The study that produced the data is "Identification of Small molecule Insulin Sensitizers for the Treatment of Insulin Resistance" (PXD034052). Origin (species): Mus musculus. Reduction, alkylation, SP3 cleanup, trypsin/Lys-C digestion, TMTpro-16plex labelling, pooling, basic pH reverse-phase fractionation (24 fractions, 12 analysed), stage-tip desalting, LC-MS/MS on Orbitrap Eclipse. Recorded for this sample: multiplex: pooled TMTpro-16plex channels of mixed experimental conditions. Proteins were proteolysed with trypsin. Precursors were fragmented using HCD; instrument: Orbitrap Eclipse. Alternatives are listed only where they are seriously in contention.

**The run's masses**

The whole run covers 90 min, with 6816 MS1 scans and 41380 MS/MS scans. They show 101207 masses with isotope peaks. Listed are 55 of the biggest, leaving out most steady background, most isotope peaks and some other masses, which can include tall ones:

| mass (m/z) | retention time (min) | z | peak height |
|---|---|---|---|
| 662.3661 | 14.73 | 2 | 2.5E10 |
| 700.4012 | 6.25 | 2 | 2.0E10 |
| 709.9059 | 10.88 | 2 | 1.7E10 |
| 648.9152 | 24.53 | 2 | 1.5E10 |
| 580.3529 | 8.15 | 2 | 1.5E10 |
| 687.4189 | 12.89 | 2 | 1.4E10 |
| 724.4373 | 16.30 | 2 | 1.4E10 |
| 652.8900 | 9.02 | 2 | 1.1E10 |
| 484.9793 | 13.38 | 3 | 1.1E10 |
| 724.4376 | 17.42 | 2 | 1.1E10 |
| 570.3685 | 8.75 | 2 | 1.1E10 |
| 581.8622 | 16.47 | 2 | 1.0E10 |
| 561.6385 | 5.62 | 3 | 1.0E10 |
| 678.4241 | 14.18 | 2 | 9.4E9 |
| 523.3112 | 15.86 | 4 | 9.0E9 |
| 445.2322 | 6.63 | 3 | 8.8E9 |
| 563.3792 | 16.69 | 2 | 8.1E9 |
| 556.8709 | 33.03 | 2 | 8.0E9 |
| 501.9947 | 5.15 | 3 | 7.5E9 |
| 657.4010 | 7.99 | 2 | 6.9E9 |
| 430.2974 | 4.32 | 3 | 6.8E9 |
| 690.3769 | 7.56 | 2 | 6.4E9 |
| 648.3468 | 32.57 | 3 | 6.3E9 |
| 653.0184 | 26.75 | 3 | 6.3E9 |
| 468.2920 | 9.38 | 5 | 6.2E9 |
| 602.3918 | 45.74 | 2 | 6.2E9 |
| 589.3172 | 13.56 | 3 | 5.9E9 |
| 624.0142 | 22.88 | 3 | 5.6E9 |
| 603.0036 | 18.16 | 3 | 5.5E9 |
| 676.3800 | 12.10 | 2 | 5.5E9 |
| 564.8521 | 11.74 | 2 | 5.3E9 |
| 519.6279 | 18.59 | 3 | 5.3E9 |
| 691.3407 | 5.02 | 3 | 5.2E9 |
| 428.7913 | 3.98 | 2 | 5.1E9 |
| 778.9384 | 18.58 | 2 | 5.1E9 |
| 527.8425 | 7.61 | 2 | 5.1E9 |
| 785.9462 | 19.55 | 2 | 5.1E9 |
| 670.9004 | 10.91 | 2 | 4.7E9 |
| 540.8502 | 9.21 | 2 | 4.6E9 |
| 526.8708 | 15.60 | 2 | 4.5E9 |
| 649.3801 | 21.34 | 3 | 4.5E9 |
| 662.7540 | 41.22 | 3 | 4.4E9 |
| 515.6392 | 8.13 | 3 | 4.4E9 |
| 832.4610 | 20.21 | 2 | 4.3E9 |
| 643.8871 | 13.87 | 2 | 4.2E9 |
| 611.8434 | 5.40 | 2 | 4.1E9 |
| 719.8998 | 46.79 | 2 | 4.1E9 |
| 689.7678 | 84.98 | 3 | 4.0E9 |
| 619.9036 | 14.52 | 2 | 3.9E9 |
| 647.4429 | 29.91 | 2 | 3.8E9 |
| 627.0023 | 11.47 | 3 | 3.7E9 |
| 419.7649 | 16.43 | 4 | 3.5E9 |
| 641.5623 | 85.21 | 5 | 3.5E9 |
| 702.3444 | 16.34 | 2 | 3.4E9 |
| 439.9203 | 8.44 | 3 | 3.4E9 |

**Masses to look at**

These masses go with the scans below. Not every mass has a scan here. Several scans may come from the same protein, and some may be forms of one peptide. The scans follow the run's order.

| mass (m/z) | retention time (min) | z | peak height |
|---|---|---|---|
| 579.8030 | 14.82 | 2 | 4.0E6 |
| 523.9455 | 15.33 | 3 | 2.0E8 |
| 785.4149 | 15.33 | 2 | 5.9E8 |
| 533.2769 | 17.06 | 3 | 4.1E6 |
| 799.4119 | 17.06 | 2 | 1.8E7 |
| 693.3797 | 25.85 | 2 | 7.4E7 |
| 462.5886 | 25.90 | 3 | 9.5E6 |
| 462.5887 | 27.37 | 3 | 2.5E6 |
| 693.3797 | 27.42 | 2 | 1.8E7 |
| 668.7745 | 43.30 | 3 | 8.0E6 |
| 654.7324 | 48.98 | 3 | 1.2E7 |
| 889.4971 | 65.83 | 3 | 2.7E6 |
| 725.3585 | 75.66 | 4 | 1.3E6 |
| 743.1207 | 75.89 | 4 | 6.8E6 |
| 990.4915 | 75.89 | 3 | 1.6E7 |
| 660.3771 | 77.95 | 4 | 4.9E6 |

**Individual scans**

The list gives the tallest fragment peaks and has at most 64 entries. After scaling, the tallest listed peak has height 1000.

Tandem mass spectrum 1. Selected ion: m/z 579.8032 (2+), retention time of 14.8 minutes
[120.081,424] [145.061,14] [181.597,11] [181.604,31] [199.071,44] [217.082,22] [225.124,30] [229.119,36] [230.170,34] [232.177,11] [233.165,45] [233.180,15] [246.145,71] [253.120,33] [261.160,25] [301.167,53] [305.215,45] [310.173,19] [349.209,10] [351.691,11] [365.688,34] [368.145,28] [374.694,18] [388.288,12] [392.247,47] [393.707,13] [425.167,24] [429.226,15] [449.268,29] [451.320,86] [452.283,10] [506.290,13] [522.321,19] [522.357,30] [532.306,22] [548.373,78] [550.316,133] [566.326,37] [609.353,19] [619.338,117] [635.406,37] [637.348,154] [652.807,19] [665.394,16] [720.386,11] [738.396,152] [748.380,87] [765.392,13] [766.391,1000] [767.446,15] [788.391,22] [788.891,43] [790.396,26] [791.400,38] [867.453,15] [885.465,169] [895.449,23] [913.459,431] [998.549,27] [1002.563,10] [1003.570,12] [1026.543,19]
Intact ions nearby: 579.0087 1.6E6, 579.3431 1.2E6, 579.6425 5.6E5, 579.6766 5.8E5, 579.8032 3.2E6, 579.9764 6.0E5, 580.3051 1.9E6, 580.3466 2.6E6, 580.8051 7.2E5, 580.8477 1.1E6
Assignments:
246.145: y2 +LN
392.247: b1 +[TMTpro]-S
449.268: b2 +G
550.316: b3 +T
637.348: b4 +S
766.391: b5 +E
913.459: b6 +F
1026.543: b7 +L
229.119: y2-NH3
532.306: b3-H2O
619.338: b4-H2O
748.380: b5-H2O
895.449: b6-H2O
522.321: a3
609.353: a4
738.396: a5
885.465: a6
998.549: a7
199.071: int SE-H2O
217.082: int SE
233.165: int FL-CO
261.160: int FL
120.081: immonium F
305.215: tag ion
Leading candidate: [TMTpro]-SGTSEFLN, 0.99
Source protein: Endoplasmin (Hsp90b1, P08113)

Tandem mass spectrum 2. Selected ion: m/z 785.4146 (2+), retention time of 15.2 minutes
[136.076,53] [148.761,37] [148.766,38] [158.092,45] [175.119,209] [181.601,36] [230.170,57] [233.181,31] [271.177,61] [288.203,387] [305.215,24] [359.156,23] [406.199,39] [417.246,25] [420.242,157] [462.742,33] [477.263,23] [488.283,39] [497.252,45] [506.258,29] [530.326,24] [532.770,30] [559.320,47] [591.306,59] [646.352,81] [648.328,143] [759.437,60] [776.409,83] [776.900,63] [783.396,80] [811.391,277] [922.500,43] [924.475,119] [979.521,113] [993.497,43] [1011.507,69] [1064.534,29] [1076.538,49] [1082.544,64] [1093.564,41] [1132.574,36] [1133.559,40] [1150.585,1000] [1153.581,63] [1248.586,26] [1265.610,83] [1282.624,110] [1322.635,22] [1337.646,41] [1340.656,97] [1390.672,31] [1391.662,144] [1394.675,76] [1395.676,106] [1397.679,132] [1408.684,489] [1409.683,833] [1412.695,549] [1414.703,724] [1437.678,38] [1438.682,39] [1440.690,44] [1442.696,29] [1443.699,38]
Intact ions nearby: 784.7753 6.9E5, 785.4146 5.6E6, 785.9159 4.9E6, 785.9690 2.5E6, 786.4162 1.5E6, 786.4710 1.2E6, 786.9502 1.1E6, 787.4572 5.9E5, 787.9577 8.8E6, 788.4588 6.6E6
Assignments:
175.119: y1 +R
288.203: y2 +L
417.246: y3 +E
488.283: y4 +A
559.320: y5 +A
646.352: y6 +S
759.437: y7 +I
922.500: y8 +Y
979.521: y9 +G
1093.564: y10 +N
1150.585: y11 +G
420.242: b1 +[TMTpro]-D
477.263: b2 +G
591.306: b3 +N
648.328: b4 +G
811.391: b5 +Y
924.475: b6 +I
1011.507: b7 +S
1082.544: b8 +A
1153.581: b9 +A
1282.624: b10 +E
158.092: y1-NH3
271.177: y2-NH3
1076.538: y10-NH3
1132.574: y11-H2O
1133.559: y11-NH3
993.497: b7-H2O
1064.534: b8-H2O
783.396: a5
776.409: prec-H2O++
776.900: prec-NH3++
359.156: int SAAE
136.076: immonium Y
305.215: tag ion
Leading candidate: [TMTpro]-DGNGYISAAELR, 0.99
Source protein: Calmodulin-1 (Calm1, P0DP26)

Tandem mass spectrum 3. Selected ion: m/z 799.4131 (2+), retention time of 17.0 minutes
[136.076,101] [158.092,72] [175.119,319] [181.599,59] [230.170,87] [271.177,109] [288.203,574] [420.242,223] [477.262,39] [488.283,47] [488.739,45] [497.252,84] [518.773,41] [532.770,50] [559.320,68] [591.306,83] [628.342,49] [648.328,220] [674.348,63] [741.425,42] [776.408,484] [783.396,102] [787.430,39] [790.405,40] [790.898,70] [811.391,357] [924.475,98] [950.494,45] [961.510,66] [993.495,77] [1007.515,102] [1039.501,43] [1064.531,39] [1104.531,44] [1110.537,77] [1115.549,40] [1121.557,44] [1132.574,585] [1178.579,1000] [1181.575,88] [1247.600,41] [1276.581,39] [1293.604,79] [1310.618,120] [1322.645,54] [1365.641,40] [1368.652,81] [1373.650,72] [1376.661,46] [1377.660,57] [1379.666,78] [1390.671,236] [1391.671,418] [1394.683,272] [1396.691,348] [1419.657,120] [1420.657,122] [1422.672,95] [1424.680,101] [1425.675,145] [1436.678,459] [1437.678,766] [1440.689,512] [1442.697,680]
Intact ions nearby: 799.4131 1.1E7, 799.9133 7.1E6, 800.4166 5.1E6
Against scan 2, this peptide measures about 28.00 Da heavier. Shared peaks include scan 2's b3, b4, b5, b6, y1, y2, y4 and y5. Moved by the same mass: scan 2's b7 to 1039.501, b8 to 1110.537, b9 to 1181.575, b10 to 1310.618, y6 to 674.348.
Assignments:
175.119: y1 +R
288.203: y2 +L
488.283: y4 +AE
559.320: y5 +A
674.348: y6 +S[Formyl]
787.430: y7 +I
950.494: y8 +Y
1007.515: y9 +G
1121.557: y10 +N
1178.579: y11 +G
420.242: b1 +[TMTpro]-D
477.262: b2 +G
591.306: b3 +N
648.328: b4 +G
811.391: b5 +Y
924.475: b6 +I
1039.501: b7 +S[Formyl]
1110.537: b8 +A
1181.575: b9 +A
1310.618: b10 +E
158.092: y1-NH3
271.177: y2-NH3
1104.531: y10-NH3
783.396: a5
790.405: prec-H2O++
790.898: prec-NH3++
136.076: immonium Y
Leading candidate: [TMTpro]-DGNGYIS[Formyl]AAELR, 0.90
Source protein: Calmodulin-1 (Calm1, P0DP26)

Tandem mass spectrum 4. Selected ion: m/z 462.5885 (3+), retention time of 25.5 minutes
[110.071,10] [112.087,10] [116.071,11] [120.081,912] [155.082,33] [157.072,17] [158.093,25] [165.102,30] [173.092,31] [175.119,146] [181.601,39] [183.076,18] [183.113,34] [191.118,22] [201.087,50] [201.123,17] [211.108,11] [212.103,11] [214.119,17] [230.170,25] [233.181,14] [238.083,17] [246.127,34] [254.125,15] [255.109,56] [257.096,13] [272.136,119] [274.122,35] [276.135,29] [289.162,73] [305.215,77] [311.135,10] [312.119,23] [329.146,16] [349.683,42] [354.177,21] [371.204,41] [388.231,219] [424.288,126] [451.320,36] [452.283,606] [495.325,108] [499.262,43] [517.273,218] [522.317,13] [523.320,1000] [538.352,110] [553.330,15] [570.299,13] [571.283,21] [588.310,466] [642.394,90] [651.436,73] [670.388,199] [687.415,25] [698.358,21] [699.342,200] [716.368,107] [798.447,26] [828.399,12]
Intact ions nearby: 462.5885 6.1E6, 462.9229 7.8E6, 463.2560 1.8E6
Assignments:
175.119: y1 +R
289.162: y2 +N
388.231: y3 +V
517.273: y4 +E
588.310: y5 +A
716.368: y6 +Q
452.283: b1 +[TMTpro]-F
523.320: b2 +A
670.388: b3 +F
798.447: b4 +Q
158.093: y1-NH3
272.136: y2-NH3
371.204: y3-NH3
499.262: y4-H2O
570.299: y5-H2O
571.283: y5-NH3
698.358: y6-H2O
699.342: y6-NH3
349.683: y6-H2O++
424.288: a1
495.325: a2
642.394: a3
173.092: int AE-CO
183.076: int AE-H2O
201.087: int AE
214.119: int VN
276.135: int FQ
311.135: int QAE-H2O
329.146: int QAE
112.087: immonium R-NH3
120.081: immonium F
305.215: tag ion
Leading candidate: [TMTpro]-FAFQAEVNR, 0.99
Source protein: Endoplasmin (Hsp90b1, P08113)

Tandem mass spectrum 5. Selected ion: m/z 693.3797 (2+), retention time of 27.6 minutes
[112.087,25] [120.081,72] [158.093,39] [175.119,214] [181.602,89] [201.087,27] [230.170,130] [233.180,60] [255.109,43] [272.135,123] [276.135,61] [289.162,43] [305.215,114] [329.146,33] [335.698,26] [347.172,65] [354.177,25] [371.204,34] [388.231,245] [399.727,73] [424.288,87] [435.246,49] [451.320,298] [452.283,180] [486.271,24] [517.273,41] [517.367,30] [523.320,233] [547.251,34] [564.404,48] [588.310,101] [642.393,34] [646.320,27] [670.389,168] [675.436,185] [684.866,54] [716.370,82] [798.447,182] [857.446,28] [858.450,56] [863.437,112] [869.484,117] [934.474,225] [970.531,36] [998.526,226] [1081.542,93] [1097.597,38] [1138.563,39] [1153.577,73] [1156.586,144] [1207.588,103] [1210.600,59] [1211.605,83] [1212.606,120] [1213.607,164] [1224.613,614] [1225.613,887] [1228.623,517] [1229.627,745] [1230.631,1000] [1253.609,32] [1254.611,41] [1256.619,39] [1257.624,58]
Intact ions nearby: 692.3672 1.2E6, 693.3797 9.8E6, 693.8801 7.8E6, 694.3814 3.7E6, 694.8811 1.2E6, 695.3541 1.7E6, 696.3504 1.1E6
Same neutral mass as scan 4, at another charge, but 2 min later. The peaks in common include that scan's b3, b4, y1, y2, y3, y4, y5 and y6.
Assignments:
175.119: y1 +R
289.162: y2 +N
388.231: y3 +V
517.273: y4 +E
588.310: y5 +A
716.370: y6 +Q
863.437: y7 +F
934.474: y8 +A
452.283: b1 +[TMTpro]-F
523.320: b2 +A
670.389: b3 +F
798.447: b4 +Q
869.484: b5 +A
998.526: b6 +E
1097.597: b7 +V
158.093: y1-NH3
272.135: y2-NH3
371.204: y3-NH3
424.288: a1
642.393: a3
970.531: a6
684.866: prec-NH3++
329.146: int QAE
347.172: int AFQ
112.087: immonium R-NH3
120.081: immonium F
305.215: tag ion
Leading candidate: [TMTpro]-FAFQAEVNR, 0.99
Source protein: Endoplasmin (Hsp90b1, P08113)

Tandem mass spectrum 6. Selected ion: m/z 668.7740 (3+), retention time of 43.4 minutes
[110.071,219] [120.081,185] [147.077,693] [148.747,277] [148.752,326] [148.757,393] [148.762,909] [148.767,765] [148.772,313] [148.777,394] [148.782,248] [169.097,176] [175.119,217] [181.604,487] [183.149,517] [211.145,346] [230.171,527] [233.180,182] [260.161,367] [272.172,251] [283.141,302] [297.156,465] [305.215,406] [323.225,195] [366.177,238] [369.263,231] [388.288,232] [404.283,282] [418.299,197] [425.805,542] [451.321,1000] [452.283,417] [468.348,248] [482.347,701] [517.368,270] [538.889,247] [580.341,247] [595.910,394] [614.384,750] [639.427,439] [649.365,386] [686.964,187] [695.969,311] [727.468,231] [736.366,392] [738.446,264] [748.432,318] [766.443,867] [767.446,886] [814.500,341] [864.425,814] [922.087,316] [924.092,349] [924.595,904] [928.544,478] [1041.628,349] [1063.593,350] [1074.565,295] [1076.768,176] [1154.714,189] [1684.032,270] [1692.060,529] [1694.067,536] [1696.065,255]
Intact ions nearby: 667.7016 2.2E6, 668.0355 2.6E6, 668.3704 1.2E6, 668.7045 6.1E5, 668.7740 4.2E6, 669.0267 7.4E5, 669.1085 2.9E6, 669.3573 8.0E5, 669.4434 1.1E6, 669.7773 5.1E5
Assignments:
451.321: y1 +K[TMTpro]
614.384: y2 +Y
727.468: y3 +L
814.500: y4 +S
928.544: y5 +N
1041.628: y6 +I
1154.714: y7 +I
369.263: b1++ +[TMTpro]-K[TMTpro]
425.805: b2++ +L
482.347: b3++ +I
1076.768: b4 +I
538.889: b4++
595.910: b5++ +N
639.427: b6++ +S
695.969: b7++ +L
686.964: b7-H2O++
305.215: tag ion
Leading candidate: [TMTpro]-K[TMTpro]LIINSLYK[TMTpro], 0.99
Source protein: Endoplasmin (Hsp90b1, P08113)

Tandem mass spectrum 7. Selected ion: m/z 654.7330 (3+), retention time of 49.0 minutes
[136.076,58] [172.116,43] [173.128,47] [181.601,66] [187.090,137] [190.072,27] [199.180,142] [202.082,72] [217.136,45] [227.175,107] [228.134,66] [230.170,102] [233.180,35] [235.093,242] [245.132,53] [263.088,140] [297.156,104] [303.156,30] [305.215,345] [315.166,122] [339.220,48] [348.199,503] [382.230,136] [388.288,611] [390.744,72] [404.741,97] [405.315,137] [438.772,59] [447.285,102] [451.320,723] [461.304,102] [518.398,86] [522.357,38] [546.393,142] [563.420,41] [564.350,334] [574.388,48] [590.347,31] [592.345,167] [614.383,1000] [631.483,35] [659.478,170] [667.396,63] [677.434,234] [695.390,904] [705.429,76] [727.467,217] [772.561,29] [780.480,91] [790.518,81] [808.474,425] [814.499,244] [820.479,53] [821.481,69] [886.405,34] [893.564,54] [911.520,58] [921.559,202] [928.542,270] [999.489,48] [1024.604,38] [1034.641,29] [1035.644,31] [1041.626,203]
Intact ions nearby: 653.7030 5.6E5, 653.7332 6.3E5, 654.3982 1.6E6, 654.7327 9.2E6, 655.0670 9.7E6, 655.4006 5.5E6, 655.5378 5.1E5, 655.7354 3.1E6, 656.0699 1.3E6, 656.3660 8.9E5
Compared with scan 6, the neutral mass is about 42.12 Da lighter. Recurring here: that scan's y1, y2, y3, y4, y5 and y6. Moved by the same mass, divided by the ion's charge: scan 6's b1++ to 348.199 (b3++ here), b2++ to 404.741 (b4++ here), b4 to 1034.641 (b6 here).
Assignments:
451.320: y1 +K[TMTpro]
614.383: y2 +Y
727.467: y3 +L
814.499: y4 +S
928.542: y5 +N
1041.626: y6 +I
263.088: b2 +MM
695.390: b3 +K[TMTpro]
348.199: b3++
808.474: b4 +L
404.741: b4++
921.559: b5 +I
1034.641: b6 +I
911.520: y5-NH3
1024.604: y6-NH3
235.093: a2
667.396: a3
780.480: a4
893.564: a5
199.180: int LI-CO
202.082: int NS
227.175: int LI
228.134: int IN
297.156: int INS-H2O
315.166: int INS
518.398: int K[TMTpro]L-CO
546.393: int K[TMTpro]L
564.350: int MK[TMTpro]
659.478: int K[TMTpro]LI
677.434: int MK[TMTpro]L
772.561: int K[TMTpro]LII
790.518: int MK[TMTpro]LI
136.076: immonium Y
305.215: tag ion
1035.644: b6 13C
Leading candidate: MMK[TMTpro]LIINSLYK[TMTpro], 0.99
Source protein: Endoplasmin (Hsp90b1, P08113)

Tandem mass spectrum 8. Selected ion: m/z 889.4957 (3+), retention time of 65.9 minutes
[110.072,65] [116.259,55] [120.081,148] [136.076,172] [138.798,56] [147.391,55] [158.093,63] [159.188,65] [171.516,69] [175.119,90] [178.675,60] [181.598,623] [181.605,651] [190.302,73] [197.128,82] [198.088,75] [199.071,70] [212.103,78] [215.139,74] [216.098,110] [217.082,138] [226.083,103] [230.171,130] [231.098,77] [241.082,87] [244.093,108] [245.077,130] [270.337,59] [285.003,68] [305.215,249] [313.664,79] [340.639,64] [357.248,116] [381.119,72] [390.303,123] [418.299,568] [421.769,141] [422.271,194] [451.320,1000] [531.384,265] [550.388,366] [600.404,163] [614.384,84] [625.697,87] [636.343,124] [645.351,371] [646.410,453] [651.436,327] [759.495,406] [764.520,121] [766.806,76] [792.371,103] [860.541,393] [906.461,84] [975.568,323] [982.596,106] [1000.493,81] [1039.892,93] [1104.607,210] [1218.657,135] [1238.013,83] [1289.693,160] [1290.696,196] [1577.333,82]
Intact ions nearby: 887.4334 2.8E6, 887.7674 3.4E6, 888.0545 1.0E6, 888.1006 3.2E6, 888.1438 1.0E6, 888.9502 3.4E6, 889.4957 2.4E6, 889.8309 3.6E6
Assignments:
451.320: y1 +K[TMTpro]
550.388: y2 +V
651.436: y3 +T
764.520: y4 +L
418.299: b1 +[TMTpro]-L
531.384: b2 +I
646.410: b3 +S[Formyl]
759.495: b4 +L
860.541: b5 +T
975.568: b6 +D
1104.607: b7 +E
1218.657: b8 +N
1289.693: b9 +A
390.303: a1
197.128: int LT-H2O
199.071: int TD-H2O
215.139: int LT
216.098: int EN-CO
217.082: int TD
226.083: int EN-H2O
244.093: int EN
245.077: int DE
305.215: tag ion
1290.696: b9 13C
Leading candidate: [TMTpro]-LIS[Formyl]LTDENALAGNEELTVK[TMTpro], 0.90
Source protein: Endoplasmin (Hsp90b1, P08113)

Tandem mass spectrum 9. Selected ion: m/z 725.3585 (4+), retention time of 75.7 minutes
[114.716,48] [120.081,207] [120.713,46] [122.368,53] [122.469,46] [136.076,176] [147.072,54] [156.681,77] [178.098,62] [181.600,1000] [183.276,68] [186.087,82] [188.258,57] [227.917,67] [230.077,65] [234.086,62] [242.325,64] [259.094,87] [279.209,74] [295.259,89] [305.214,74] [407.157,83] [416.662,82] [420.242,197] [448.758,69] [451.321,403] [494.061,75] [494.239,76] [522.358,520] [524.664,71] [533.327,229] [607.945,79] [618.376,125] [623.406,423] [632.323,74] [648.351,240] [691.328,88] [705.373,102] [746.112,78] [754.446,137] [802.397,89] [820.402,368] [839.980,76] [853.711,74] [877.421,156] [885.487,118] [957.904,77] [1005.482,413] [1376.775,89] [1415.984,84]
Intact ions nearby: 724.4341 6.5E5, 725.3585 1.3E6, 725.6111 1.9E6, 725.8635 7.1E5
Assignments:
451.321: y1 +K[TMTpro]
522.358: y2 +A
623.406: y3 +T
754.446: y4 +M
885.487: y5 +M
420.242: b1 +[TMTpro]-D
533.327: b2 +I
648.351: b3 +D
705.373: b4 +G
820.402: b5 +D
877.421: b6 +G
1005.482: b7 +Q
802.397: b5-H2O
186.087: int GQ
230.077: int GDG
259.094: int EE
407.157: int NYE
120.081: immonium F
136.076: immonium Y
305.214: tag ion
Leading candidate: [TMTpro]-DIDGDGQVNYEEFVQMMTAK[TMTpro], 0.99
Source protein: Calmodulin-1 (Calm1, P0DP26)

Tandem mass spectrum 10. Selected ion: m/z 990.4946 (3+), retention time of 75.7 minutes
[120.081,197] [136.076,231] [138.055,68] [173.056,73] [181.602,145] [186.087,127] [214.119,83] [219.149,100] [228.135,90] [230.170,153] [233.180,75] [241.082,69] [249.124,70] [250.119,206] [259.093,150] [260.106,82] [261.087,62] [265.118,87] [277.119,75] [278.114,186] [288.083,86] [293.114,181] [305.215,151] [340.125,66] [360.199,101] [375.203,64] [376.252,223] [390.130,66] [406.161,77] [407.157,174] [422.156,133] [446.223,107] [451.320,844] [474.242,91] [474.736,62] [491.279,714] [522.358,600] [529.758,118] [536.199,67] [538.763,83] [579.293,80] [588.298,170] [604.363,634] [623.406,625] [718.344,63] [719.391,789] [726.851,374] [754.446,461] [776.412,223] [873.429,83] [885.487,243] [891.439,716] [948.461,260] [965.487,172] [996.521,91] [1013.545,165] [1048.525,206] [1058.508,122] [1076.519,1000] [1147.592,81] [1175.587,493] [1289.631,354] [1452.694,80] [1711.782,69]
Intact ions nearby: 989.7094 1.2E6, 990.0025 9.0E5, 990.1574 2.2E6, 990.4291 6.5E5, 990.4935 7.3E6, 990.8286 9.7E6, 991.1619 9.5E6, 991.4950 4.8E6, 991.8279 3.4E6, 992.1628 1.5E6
Compared with scan 9, the neutral mass is about 71.06 Da heavier. The peaks in common include that scan's y1, y2, y3, y4 and y5. Shifted by that mass: scan 9's b4 to 776.412 (b5 here), b5 to 891.439 (b6 here), b6 to 948.461 (b7 here), b7 to 1076.519 (b8 here).
Assignments:
451.320: y1 +K[TMTpro]
522.358: y2 +A
623.406: y3 +T
754.446: y4 +M
885.487: y5 +M
1013.545: y6 +Q
376.252: b1 +[TMTpro]-A
491.279: b2 +D
604.363: b3 +I
719.391: b4 +D
776.412: b5 +G
891.439: b6 +D
948.461: b7 +G
1076.519: b8 +Q
1175.587: b9 +V
1289.631: b10 +N
1452.694: b11 +Y
996.521: y6-NH3
873.429: b6-H2O
1058.508: b8-H2O
1048.525: a8
1147.592: a9
173.056: int DG
186.087: int GQ
214.119: int VN
228.135: int QV
241.082: int EE-H2O
249.124: int EF-CO
250.119: int NY-CO
259.093: int EE
260.106: int QM
265.118: int YE-CO
277.119: int EF
278.114: int NY
288.083: int DGD
293.114: int YE
375.203: int FVQ
406.161: int EEF
407.157: int NYE
422.156: int YEE
536.199: int NYEE
120.081: immonium F
136.076: immonium Y
305.215: tag ion
Leading candidate: [TMTpro]-ADIDGDGQVNYEEFVQMMTAK[TMTpro], 0.99
Source protein: Calmodulin-1 (Calm1, P0DP26)

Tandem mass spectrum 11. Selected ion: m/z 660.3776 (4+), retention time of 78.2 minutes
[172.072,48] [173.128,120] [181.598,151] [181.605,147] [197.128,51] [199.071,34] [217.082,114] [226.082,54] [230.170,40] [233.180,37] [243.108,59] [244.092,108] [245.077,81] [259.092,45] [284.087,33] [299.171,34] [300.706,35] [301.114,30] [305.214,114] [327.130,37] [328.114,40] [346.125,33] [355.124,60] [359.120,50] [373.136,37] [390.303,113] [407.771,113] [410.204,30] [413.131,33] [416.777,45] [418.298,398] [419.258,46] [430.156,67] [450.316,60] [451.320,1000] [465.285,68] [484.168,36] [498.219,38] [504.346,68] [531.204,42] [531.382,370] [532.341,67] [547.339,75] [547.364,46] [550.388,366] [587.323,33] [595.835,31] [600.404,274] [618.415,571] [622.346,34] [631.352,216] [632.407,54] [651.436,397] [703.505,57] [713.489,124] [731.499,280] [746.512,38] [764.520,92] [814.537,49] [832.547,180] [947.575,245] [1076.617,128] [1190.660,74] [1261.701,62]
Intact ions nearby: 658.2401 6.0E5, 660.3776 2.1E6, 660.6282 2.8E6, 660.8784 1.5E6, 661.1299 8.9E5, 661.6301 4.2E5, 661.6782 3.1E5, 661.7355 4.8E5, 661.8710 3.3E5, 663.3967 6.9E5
Against scan 8, the neutral mass is about 27.98 Da lighter. The peaks in common include scan 8's b1, b2, y1, y2, y3 and y4. Shifted by that mass: scan 8's b3 to 618.415, b4 to 731.499, b5 to 832.547, b6 to 947.575, b7 to 1076.617.
Assignments:
451.320: y1 +K[TMTpro]
550.388: y2 +V
651.436: y3 +T
764.520: y4 +L
418.298: b1 +[TMTpro]-L
531.382: b2 +I
618.415: b3 +S
731.499: b4 +L
832.547: b5 +T
947.575: b6 +D
1076.617: b7 +E
1190.660: b8 +N
1261.701: b9 +A
746.512: y4-H2O
600.404: b3-H2O
713.489: b4-H2O
814.537: b5-H2O
390.303: a1
703.505: a4
172.072: int GN
199.071: int TD-H2O
217.082: int TD
226.082: int EN-H2O
243.108: int AGN
244.092: int EN
245.077: int DE
259.092: int EE
299.171: int NAL
301.114: int GNE
328.114: int TDE-H2O
346.125: int TDE
355.124: int NEE-H2O
359.120: int DEN
373.136: int NEE
430.156: int DENA
305.214: tag ion
Leading candidate: [TMTpro]-LISLTDENALAGNEELTVK[TMTpro], 0.99
Source protein: Endoplasmin (Hsp90b1, P08113)

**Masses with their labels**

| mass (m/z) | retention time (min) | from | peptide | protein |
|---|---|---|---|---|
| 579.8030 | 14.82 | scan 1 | [TMTpro]-SGTSEFLN | Hsp90b1 |
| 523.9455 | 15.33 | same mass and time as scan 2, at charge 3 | [TMTpro]-DGNGYISAAELR | Calm1 |
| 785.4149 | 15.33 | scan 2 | [TMTpro]-DGNGYISAAELR | Calm1 |
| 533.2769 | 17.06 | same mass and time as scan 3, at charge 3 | [TMTpro]-DGNGYIS[Formyl]AAELR | Calm1 |
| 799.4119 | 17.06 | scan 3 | [TMTpro]-DGNGYIS[Formyl]AAELR | Calm1 |
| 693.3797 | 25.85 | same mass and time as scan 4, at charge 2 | [TMTpro]-FAFQAEVNR | Hsp90b1 |
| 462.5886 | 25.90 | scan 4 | [TMTpro]-FAFQAEVNR | Hsp90b1 |
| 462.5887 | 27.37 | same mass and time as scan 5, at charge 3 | [TMTpro]-FAFQAEVNR | Hsp90b1 |
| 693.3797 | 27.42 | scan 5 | [TMTpro]-FAFQAEVNR | Hsp90b1 |
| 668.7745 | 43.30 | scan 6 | [TMTpro]-K[TMTpro]LIINSLYK[TMTpro] | Hsp90b1 |
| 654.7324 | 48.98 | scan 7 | MMK[TMTpro]LIINSLYK[TMTpro] | Hsp90b1 |
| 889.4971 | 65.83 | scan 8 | [TMTpro]-LIS[Formyl]LTDENALAGNEELTVK[TMTpro] | Hsp90b1 |
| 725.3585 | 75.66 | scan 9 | [TMTpro]-DIDGDGQVNYEEFVQMMTAK[TMTpro] | Calm1 |
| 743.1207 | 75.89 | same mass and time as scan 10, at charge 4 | [TMTpro]-ADIDGDGQVNYEEFVQMMTAK[TMTpro] | Calm1 |
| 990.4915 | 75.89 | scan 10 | [TMTpro]-ADIDGDGQVNYEEFVQMMTAK[TMTpro] | Calm1 |
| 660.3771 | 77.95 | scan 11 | [TMTpro]-LISLTDENALAGNEELTVK[TMTpro] | Hsp90b1 |

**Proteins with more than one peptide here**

- Scans 1, 4, 5, 6, 7, 8 and 11: 5 peptides of Endoplasmin (Hsp90b1, P08113). These scans cover residues 76-95, 117-135 and 169-176 of its 802 residues.
- Scans 2, 3, 9 and 10: 3 peptides of Calmodulin-1 (Calm1, P0DP26). These scans cover residues 96-107 and 129-149 of its 149 residues.